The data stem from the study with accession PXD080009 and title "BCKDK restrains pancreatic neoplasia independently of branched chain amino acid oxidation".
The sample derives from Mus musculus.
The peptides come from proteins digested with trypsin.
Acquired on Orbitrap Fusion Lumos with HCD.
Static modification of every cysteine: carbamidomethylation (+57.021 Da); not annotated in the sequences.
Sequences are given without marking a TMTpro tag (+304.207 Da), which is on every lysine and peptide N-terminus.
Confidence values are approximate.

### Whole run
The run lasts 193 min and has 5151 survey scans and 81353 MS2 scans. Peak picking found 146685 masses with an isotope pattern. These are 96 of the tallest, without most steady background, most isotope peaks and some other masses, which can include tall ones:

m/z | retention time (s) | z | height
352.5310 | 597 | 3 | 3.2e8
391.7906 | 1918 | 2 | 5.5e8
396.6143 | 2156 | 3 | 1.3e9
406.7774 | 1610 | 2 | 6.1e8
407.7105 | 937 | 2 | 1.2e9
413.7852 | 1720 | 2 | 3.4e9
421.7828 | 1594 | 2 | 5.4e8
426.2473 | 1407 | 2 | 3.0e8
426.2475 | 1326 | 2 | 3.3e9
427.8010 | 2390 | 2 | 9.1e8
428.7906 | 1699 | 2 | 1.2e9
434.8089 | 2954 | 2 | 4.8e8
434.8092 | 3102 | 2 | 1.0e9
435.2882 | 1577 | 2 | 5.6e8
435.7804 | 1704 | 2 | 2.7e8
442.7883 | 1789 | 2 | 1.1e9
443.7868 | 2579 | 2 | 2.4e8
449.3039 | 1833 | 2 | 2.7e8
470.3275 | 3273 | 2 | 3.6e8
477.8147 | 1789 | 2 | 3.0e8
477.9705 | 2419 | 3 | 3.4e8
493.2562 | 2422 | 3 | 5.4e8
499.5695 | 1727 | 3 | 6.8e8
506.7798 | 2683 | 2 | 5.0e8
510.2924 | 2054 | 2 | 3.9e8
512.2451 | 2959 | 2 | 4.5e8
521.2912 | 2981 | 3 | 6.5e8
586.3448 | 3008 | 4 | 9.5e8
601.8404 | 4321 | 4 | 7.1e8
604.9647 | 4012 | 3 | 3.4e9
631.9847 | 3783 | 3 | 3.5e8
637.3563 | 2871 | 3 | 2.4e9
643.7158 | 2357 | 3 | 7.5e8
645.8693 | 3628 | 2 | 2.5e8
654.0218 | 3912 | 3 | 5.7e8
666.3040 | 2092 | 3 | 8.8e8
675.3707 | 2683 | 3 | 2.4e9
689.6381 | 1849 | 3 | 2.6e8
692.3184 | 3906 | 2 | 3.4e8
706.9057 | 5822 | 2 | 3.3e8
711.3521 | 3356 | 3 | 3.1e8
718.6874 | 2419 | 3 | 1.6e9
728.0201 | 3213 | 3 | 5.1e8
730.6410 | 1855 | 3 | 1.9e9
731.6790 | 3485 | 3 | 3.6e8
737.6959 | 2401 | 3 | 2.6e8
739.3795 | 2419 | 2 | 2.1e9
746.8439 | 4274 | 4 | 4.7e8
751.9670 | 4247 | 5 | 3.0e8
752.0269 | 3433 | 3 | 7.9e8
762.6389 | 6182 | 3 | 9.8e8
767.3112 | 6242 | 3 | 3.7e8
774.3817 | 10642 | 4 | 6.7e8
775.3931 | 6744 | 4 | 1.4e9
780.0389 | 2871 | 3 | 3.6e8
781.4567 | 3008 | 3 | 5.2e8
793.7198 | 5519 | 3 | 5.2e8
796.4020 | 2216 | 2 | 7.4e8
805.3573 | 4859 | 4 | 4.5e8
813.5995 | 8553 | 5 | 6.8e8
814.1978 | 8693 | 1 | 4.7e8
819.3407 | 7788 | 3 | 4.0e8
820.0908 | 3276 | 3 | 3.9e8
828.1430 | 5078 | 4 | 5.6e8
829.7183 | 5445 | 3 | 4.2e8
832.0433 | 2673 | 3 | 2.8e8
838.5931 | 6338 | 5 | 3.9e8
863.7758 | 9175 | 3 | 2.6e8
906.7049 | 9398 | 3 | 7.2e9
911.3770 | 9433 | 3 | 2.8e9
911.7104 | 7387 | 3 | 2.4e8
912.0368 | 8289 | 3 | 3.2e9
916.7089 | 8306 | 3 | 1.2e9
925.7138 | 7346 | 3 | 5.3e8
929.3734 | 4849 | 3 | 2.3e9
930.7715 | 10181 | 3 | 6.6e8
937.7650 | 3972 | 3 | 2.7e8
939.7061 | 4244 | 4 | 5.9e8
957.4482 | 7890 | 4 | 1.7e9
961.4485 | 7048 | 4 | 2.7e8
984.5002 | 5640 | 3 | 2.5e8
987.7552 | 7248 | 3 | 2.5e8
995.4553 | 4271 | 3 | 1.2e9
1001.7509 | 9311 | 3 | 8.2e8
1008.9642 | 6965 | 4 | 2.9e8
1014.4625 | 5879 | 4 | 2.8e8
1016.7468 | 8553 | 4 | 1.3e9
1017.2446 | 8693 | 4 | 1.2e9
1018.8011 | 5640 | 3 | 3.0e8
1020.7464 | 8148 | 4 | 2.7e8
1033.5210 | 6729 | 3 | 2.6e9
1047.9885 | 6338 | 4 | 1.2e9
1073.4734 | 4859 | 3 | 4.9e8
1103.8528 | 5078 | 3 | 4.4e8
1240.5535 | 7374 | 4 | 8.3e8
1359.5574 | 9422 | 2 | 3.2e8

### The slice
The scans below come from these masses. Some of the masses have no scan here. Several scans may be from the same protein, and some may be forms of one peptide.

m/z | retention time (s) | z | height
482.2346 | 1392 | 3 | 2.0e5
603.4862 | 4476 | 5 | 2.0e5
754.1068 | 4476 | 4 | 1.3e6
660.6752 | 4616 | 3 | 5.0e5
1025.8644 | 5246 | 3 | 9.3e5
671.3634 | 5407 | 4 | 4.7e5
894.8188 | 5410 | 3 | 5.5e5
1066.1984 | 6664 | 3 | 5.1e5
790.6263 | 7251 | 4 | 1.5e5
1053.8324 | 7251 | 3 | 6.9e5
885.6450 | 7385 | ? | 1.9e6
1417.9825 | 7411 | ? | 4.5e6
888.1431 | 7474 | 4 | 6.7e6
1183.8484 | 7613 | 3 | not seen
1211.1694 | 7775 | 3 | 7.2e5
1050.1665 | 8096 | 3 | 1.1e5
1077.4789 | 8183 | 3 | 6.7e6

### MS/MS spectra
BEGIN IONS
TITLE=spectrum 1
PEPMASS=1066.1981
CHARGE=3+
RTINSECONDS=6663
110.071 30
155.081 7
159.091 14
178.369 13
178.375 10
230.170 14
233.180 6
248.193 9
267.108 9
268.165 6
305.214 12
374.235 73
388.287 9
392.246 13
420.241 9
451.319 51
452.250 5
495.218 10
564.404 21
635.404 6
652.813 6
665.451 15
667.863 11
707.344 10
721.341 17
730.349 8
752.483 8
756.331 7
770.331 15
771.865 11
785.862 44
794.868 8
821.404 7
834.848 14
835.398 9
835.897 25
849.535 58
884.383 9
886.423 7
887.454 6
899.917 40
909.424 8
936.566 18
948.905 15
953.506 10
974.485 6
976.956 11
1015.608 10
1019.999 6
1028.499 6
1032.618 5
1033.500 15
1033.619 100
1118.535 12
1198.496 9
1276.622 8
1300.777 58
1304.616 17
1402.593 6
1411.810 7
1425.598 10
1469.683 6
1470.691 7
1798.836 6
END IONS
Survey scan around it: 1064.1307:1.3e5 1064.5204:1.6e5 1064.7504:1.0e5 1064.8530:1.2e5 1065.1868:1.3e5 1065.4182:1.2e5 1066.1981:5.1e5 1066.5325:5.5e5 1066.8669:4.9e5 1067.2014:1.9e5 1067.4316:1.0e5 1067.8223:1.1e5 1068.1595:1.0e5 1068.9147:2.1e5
Match: S(ph)PGSGSQSSGWHEVEPGLPSPSTLK (0.70); alternatively SPGSGS(ph)QSSGWHEVEPGLPSPSTLK (0.15); alternatively SPGS(ph)GSQSSGWHEVEPGLPSPSTLK (0.10)
Localization is not certain.
Protein: Nuclear factor 1 A-type (Nfia, Q02780)
Peak annotations (top candidate):
ion	m/z
Imm-H	110.071
internal-PG	155.081
Imm-W	159.091
internal-HE	267.108
internal-PGL	268.165
whole tag	305.214
y1	451.319
internal-PGLPS	452.250
internal-HEVE	495.218
y2	564.404
y3	665.451
b12-H3PO4^2	721.341
y4	752.483
b13-H3PO4^2	785.862
b13^2	834.848
b14-H3PO4^2	835.398
y5	849.535
b14^2	884.383
b7-H3PO4	887.454
b15-H3PO4^2	899.917
y6	936.566
b15^2	948.905
b8-H3PO4	974.485
b17-H3PO4^2	976.956
y7-H2O	1015.608
b18-H3PO4^2	1033.500
y7	1033.619
b10-H3PO4	1118.535
b10-H2O	1198.496
y10	1300.777
b11-H3PO4	1304.616
b11	1402.593
y11-H2O	1411.810
b15-H3PO4	1798.836

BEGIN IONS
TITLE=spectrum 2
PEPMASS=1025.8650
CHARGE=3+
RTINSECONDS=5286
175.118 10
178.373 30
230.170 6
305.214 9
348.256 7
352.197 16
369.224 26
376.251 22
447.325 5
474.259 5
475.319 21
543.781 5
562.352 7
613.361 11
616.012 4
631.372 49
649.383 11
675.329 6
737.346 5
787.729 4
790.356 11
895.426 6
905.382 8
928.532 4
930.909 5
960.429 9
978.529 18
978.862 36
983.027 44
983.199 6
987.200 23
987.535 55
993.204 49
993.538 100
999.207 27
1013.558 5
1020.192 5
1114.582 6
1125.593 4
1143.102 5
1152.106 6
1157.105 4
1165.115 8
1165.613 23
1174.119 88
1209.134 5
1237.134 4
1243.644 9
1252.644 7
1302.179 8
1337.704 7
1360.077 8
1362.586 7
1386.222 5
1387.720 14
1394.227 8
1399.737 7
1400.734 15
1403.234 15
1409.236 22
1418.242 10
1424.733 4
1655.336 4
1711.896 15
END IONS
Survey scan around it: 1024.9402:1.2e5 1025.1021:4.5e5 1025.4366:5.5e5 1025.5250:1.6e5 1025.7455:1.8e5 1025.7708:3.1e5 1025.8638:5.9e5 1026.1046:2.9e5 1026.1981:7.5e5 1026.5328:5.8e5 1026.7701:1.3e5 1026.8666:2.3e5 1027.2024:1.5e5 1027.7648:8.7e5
Match: AVSSPPTS(ph)PRPGSAATISSSASNIVPPR (0.50); alternatively AVSS(ph)PPTSPRPGSAATISSSASNIVPPR (0.35)
Localization is not certain.
Protein: Signal recognition particle subunit SRP72 (Srp72, F8VQC1)
Peak annotations (top candidate):
ion	m/z
y1	175.118
whole tag	305.214
a1	348.256
y3-NH3	352.197
y3	369.224
b1	376.251
a2	447.325
b2	475.319
b3	562.352
b4-H2O	631.372
b4	649.383
y20^2	983.027
precursor-H3PO4^3	993.204
precursor-H3PO4^3 iso1	993.538
b8-H3PO4	1013.558
precursor-NH3^3	1020.192
y11	1114.582
y24-H3PO4^2	1165.115
y18	1711.896

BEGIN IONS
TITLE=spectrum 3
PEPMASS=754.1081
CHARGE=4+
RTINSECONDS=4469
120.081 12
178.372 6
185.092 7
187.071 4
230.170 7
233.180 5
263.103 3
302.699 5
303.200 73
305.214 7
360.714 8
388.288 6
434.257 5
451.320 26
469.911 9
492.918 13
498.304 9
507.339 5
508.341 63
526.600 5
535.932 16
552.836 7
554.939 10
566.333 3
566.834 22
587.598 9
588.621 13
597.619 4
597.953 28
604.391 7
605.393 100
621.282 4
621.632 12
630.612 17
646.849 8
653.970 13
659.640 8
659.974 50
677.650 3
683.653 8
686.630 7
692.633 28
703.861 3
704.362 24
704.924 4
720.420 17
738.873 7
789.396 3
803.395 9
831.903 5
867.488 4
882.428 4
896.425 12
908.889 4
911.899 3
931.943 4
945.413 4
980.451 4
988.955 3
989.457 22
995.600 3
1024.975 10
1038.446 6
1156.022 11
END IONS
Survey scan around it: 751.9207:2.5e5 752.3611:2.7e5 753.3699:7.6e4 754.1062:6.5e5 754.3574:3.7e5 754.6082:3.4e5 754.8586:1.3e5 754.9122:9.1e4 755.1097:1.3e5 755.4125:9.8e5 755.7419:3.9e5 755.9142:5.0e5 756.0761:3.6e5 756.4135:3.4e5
Match: EKEHCDS(ph)EGEADAFDPGK (0.99)
Protein: Bromodomain-containing protein 9 (Brd9, Q3UQU0)
Peak annotations:
ion	m/z
Imm-F	120.081
internal-EG	187.071
internal-FD	263.103
y3^2	303.200
whole tag	305.214
y4^2	360.714
b1	434.257
y1	451.320
b6^3	469.911
b3^2	498.304
y2	508.341
b4^2	566.834
b9^3	587.598
y3	605.393
b10^3	630.612
b5^2	646.849
b12^3	692.633
b6^2	704.362
y4	720.420
b7-H3PO4^2	738.873
b8-H3PO4^2	803.395
b9-H3PO4^2	831.903
y5	867.488
b10-H3PO4^2	896.425
b11-H3PO4^2	931.943
b10^2	945.413
b12-H3PO4^2	989.457
b3	995.600
b13-H3PO4^2	1024.975
b12^2	1038.446
b15-H3PO4^2	1156.022

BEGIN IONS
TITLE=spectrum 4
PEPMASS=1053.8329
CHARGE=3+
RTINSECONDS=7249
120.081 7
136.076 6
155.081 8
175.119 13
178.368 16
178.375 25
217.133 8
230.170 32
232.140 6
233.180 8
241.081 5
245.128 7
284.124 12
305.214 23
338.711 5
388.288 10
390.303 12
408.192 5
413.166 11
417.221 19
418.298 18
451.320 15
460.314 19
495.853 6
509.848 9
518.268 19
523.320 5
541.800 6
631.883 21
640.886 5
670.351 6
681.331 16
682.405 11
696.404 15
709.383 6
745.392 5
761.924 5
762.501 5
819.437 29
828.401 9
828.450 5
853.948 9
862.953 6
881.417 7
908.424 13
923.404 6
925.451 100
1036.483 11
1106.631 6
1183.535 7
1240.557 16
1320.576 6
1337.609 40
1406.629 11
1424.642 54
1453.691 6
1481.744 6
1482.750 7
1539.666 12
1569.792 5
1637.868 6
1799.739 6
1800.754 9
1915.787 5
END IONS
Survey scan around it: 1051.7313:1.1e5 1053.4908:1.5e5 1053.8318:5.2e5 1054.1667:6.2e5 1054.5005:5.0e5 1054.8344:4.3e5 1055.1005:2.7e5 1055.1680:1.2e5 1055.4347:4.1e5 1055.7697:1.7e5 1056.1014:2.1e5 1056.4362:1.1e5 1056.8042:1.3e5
Match: LKS(ph)VEDEMDSPGEEPFYTGQGR (0.99)
Protein: Nuclear factor 1 A-type (Nfia, Q02780)
Peak annotations:
ion	m/z
Imm-F	120.081
Imm-Y	136.076
internal-PG	155.081
y1	175.119
internal-PF-CO	217.133
y2	232.140
internal-PF	245.128
internal-PGE	284.124
whole tag	305.214
a1	390.303
internal-PFY	408.192
internal-PGEE	413.166
y4	417.221
b1	418.298
b3-H3PO4^2	460.314
b4-H3PO4^2	509.848
y5	518.268
b6-H3PO4^2	631.883
y6	681.331
b7-H3PO4^2	696.404
b7^2	745.392
b8-H3PO4^2	761.924
b9-H3PO4^2	819.437
y7	828.401
b10-H3PO4^2	862.953
y8-NH3	908.424
y8	925.451
y9-H2O	1036.483
y10	1183.535
y11	1240.557
y12-NH3	1320.576
y12	1337.609
y13-H2O	1406.629
y13	1424.642
y14	1539.666
b9-H3PO4	1637.868
y16	1799.739
y16 iso1	1800.754

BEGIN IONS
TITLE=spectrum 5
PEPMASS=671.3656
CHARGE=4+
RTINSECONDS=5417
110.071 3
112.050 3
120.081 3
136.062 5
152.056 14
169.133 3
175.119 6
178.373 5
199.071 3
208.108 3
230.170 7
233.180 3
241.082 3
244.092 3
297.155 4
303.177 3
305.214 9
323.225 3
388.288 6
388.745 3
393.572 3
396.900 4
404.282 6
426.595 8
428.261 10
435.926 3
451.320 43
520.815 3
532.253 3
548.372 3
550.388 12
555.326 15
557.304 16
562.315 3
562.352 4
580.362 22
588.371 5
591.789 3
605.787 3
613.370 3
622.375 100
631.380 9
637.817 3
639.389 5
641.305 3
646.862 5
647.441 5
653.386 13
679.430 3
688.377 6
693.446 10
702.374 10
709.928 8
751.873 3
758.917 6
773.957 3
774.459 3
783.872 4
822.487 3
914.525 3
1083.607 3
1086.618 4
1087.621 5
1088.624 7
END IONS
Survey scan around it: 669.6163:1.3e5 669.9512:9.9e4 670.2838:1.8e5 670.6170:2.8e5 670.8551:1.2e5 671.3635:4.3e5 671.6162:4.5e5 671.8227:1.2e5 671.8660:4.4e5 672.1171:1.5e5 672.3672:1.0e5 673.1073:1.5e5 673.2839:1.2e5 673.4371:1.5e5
Match: SDTKS(ph)PVLQDTEIEK (0.95)
Protein: E3 ubiquitin-protein ligase RNF168 (Rnf168, Q80XJ2)
Peak annotations:
ion	m/z
whole tag	305.214
y1	451.320
b4^2	520.815
b5-H3PO4^2	555.326
y2-H2O	562.352
y2	580.362
b7-H3PO4^2	653.386
y3	693.446
b7^2	702.374
b8-H3PO4^2	709.928
b8^2	758.917
b9-H3PO4^2	773.957
b9-H3PO4^2 iso1	774.459
y4	822.487

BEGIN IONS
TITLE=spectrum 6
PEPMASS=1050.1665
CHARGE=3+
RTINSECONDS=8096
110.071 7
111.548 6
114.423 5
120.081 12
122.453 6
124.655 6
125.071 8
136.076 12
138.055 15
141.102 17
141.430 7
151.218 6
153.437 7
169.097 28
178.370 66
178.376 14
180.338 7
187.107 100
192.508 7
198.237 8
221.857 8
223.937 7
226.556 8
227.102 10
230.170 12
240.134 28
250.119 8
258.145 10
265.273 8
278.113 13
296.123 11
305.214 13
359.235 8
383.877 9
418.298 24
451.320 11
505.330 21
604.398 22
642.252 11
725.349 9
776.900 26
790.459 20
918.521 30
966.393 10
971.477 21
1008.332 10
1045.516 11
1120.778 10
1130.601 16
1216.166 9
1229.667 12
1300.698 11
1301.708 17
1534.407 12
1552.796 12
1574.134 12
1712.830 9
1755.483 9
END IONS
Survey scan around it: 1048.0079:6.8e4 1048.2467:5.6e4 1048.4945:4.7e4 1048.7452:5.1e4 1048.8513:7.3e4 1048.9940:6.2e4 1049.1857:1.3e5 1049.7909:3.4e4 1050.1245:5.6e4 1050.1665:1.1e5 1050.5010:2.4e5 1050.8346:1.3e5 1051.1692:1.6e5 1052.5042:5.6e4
Match: LSVGEQPDVAHDPYEFLQS(ph)PEPAAPA (0.90)
Protein: Bromodomain-containing protein 9 (Brd9, Q3UQU0)
Peak annotations:
ion	m/z
Imm-H	110.071
Imm-F	120.081
Imm-Y	136.076
y2-H2O	169.097
y2	187.107
internal-PE	227.102
y3-H2O	240.134
y3	258.145
whole tag	305.214
b1	418.298
b2	505.330
b3	604.398
b12^2	776.900
b5	790.459
b6	918.521
b15^2	971.477
b8	1130.601
b9	1229.667
b10	1300.698
b10 iso1	1301.708
b12	1552.796

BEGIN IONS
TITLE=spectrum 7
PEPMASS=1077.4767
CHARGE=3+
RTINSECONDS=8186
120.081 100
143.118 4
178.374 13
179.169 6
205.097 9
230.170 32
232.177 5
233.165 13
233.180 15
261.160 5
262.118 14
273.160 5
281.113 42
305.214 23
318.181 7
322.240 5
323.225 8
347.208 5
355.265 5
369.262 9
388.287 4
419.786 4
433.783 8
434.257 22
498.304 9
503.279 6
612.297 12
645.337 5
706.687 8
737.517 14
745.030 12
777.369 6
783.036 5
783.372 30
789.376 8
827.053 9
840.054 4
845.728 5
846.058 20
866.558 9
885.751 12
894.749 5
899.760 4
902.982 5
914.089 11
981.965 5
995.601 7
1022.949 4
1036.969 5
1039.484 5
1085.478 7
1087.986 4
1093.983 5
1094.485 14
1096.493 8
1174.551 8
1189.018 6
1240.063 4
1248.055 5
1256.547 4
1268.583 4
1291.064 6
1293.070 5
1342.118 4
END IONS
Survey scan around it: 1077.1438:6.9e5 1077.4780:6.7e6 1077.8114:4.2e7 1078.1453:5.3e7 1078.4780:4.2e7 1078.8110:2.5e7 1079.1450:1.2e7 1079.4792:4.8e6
Match: no confident match

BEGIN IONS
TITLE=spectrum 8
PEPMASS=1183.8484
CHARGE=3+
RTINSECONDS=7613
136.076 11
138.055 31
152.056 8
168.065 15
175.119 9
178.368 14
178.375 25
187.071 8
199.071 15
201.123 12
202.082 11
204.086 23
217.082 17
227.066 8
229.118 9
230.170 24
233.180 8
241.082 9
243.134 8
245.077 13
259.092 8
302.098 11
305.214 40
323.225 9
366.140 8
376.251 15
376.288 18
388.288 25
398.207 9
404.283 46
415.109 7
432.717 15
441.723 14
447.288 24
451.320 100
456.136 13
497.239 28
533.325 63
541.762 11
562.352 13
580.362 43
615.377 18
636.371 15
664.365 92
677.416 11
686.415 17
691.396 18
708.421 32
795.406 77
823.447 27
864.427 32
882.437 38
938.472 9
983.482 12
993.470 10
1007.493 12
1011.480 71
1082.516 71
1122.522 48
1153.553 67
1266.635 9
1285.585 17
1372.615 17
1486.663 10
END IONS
Match: VEMMSEAALNGNGEDLNSYDS(ph)DDQEK (0.90)
Protein: CAP-Gly domain-containing linker protein 1 (Clip1, Q922J3)
Peak annotations:
ion	m/z
Imm-Y	136.076
internal-GE	187.071
internal-SE-H2O	199.071
internal-DL-CO	201.123
internal-NS	202.082
internal-SE	217.082
internal-ED-H2O	227.066
internal-DL	229.118
internal-ED	245.077
internal-GED	302.098
whole tag	305.214
a1	376.288
b1	404.283
y1	451.320
b2	533.325
y2-H2O	562.352
y2	580.362
a3	636.371
b3	664.365
y3-NH3	691.396
y3	708.421
b4	795.406
y4	823.447
b5-H2O	864.427
b5	882.437
y5	938.472
a6	983.482
b6-H2O	993.470
y6-H3PO4	1007.493
b6	1011.480
b7	1082.516
y7-H3PO4	1122.522
b8	1153.553
b9	1266.635
y8-H3PO4	1285.585
y9-H3PO4	1372.615
y10-H3PO4	1486.663

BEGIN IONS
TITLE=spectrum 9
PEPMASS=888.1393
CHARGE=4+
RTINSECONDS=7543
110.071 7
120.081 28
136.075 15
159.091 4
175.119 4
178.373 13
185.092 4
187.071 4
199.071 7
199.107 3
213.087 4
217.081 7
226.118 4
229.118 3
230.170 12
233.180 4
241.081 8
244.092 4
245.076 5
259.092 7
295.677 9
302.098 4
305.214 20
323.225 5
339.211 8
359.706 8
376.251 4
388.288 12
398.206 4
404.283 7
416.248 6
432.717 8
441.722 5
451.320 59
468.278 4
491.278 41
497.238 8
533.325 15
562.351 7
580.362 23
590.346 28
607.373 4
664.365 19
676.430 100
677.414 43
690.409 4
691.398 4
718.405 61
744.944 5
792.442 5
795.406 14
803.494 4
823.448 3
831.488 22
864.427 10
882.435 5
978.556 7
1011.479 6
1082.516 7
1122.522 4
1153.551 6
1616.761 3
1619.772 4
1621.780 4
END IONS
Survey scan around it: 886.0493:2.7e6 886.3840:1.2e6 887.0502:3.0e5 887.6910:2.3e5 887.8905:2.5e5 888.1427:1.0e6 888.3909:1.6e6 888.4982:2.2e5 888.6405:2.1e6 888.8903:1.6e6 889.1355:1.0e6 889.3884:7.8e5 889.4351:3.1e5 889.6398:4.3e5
Same neutral mass as scan 8, at another charge. Shared peaks include scan 8's b4, b5, b6, b7, b8, y1, y2 and y4.
Match: VEMMSEAALNGNGEDLNSYDS(ph)DDQEK (0.70); alternatively VEMMSEAALNGNGEDLNS(ph)YDSDDQEK (0.15); alternatively anything else (0.15)
Localization is not certain.
Protein: CAP-Gly domain-containing linker protein 1 (Clip1, Q922J3)
Peak annotations (top candidate):
ion	m/z
Imm-Y	136.075
internal-GED	302.098
whole tag	305.214
b1	404.283
y1	451.320
b2	533.325
y2-H2O	562.351
y2	580.362
b3	664.365
y3-H2O	690.409
y3-NH3	691.398
b4	795.406
y4	823.448
b5-H2O	864.427
b5	882.435
b6	1011.479
b7	1082.516
y7-H3PO4	1122.522
b8	1153.551

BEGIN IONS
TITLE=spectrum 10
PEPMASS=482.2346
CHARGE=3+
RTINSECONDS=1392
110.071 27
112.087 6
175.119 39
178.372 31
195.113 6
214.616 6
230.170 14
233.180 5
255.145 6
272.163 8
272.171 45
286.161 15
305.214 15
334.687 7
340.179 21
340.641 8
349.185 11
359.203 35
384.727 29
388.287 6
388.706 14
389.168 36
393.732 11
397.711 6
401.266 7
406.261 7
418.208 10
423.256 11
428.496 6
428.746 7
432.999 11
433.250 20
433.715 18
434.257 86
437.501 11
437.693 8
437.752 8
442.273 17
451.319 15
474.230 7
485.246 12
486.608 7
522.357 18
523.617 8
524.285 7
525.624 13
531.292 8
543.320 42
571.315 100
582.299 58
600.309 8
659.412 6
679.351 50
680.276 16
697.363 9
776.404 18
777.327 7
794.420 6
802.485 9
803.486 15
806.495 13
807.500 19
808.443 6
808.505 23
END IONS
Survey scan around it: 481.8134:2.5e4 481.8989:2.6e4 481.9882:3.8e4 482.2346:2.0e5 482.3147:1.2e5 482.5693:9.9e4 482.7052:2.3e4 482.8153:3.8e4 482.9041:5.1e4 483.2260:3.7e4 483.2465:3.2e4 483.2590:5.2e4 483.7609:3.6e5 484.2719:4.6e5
Match: EHPPPGS(ph)PSR (0.98)
Protein: Bromodomain-containing protein 9 (Brd9, Q3UQU0)
Peak annotations:
ion	m/z
Imm-H	110.071
Imm-R-NH3	112.087
y1	175.119
internal-PP	195.113
y4-H3PO4^2	214.616
b2^2	286.161
whole tag	305.214
b3^2	334.687
y7-H3PO4^2	340.179
y6^2	340.641
internal-PPPG	349.185
y3	359.203
y8-H3PO4^2	388.706
y7^2	389.168
a1	406.261
b1	434.257
y8^2	437.693
y5-H3PO4	485.246
a2	543.320
b2	571.315
y6-H3PO4	582.299
y7-H3PO4	679.351
y6	680.276
y8-H3PO4	776.404
y7	777.327

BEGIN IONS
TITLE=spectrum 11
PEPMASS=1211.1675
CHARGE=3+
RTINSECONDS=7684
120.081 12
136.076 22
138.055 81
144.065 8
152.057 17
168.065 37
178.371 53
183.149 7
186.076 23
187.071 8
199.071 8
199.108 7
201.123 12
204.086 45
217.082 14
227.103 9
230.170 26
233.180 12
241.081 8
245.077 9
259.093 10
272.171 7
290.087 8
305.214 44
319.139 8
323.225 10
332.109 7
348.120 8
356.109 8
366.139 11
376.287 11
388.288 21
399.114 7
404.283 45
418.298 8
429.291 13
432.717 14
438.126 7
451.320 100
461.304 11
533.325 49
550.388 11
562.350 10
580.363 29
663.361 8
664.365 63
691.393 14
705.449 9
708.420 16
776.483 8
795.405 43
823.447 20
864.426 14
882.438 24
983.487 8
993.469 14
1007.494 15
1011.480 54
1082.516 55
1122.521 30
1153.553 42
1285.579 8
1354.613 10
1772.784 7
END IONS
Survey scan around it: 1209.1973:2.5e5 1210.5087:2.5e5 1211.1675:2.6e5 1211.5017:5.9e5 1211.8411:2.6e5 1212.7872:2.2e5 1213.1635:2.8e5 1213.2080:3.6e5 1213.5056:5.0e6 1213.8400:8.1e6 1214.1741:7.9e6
Match: VEMMSEAALNGNGEDLNS(ph)YDS(ph)DDQEK via the M+2 peak (0.80); alternatively anything else (0.20)
Protein: CAP-Gly domain-containing linker protein 1 (Clip1, Q922J3), if the peptide is right
Peak annotations:
ion	m/z
Imm-Y	136.076
internal-GE	187.071
internal-SE-H2O	199.071
internal-SE	217.082
internal-ED	245.077
whole tag	305.214
internal-MSE	348.120
a1	376.287
b1	404.283
y1	451.320
b2	533.325
y2-H2O	562.350
y2	580.363
b3	664.365
y3-NH3	691.393
y3	708.420
b4	795.405
y4	823.447
b5-H2O	864.426
b5	882.438
a6	983.487
b6-H2O	993.469
y6-H3PO4	1007.494
b6	1011.480
b7	1082.516
y7-H3PO4	1122.521
b8	1153.553
y8-H3PO4	1285.579

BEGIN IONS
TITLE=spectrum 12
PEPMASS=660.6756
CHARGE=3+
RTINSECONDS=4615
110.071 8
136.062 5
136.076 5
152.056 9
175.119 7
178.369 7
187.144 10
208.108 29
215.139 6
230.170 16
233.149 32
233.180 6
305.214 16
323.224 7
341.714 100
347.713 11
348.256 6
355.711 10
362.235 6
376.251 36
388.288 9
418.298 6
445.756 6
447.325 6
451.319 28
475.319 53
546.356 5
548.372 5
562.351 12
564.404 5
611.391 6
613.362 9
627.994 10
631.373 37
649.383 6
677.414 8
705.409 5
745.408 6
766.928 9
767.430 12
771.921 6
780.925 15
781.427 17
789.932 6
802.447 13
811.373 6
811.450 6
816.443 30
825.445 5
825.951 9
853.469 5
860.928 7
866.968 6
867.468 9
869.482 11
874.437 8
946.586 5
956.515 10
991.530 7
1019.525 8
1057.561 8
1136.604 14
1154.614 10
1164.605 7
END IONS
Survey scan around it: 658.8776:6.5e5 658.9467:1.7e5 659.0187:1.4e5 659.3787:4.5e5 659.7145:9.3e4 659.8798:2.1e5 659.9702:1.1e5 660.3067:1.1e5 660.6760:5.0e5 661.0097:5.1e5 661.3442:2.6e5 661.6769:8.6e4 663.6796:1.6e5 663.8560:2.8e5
Match: AVSS(ph)PPTSPRPGSAATI (0.98)
Protein: Signal recognition particle subunit SRP72 (Srp72, F8VQC1)
Peak annotations:
ion	m/z
y2-H2O	215.139
y2	233.149
whole tag	305.214
a1	348.256
b1	376.251
a2	447.325
b2	475.319
b3	562.351
b4-H3PO4	631.373
b14-H3PO4^2	789.932
b15-H3PO4^2	825.445
b15-H3PO4^2 iso1	825.951
y9	869.482
b15^2	874.437
y10	956.515
y11	1057.561
y12-H2O	1136.604
y12	1154.614

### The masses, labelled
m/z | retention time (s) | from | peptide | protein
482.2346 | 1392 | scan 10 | EHPPPGS(ph)PSR | Brd9
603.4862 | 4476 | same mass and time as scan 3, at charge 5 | EKEHCDS(ph)EGEADAFDPGK | Brd9
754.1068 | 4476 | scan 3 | EKEHCDS(ph)EGEADAFDPGK | Brd9
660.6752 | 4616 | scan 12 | AVSS(ph)PPTSPRPGSAATI | Srp72
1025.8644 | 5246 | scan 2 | AVSSPPTS(ph)PRPGSAATISSSASNIVPPR (site uncertain) | Srp72
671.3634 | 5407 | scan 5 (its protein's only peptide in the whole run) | SDTKS(ph)PVLQDTEIEK | Rnf168 (rests on one peptide)
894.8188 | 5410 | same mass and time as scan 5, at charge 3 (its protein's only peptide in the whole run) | SDTKS(ph)PVLQDTEIEK | Rnf168 (rests on one peptide)
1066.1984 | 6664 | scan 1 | S(ph)PGSGSQSSGWHEVEPGLPSPSTLK (site uncertain) | Nfia
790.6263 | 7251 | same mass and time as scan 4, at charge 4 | LKS(ph)VEDEMDSPGEEPFYTGQGR | Nfia
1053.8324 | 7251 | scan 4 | LKS(ph)VEDEMDSPGEEPFYTGQGR | Nfia
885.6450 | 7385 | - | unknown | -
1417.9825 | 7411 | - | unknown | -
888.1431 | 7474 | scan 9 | VEMMSEAALNGNGEDLNSYDS(ph)DDQEK (site uncertain) | Clip1
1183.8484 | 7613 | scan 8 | VEMMSEAALNGNGEDLNSYDS(ph)DDQEK | Clip1
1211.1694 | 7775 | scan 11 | VEMMSEAALNGNGEDLNS(ph)YDS(ph)DDQEK via the M+2 peak (uncertain) | Clip1, if the peptide is right
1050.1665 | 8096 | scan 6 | LSVGEQPDVAHDPYEFLQS(ph)PEPAAPA | Brd9
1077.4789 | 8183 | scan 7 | unknown | -

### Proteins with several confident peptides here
- Scans 1 and 4: 2 peptides of Nuclear factor 1 A-type (Nfia, Q02780). These scans cover residues 301-347 of its 532 residues.
- Scans 2 and 12: 2 peptides of Signal recognition particle subunit SRP72 (Srp72, F8VQC1). These scans cover residues 618-645 of its 671 residues.
- Scans 3, 6 and 10: 3 peptides of Bromodomain-containing protein 9 (Brd9, Q3UQU0). These scans cover residues 97-114 and 559-594 of its 596 residues.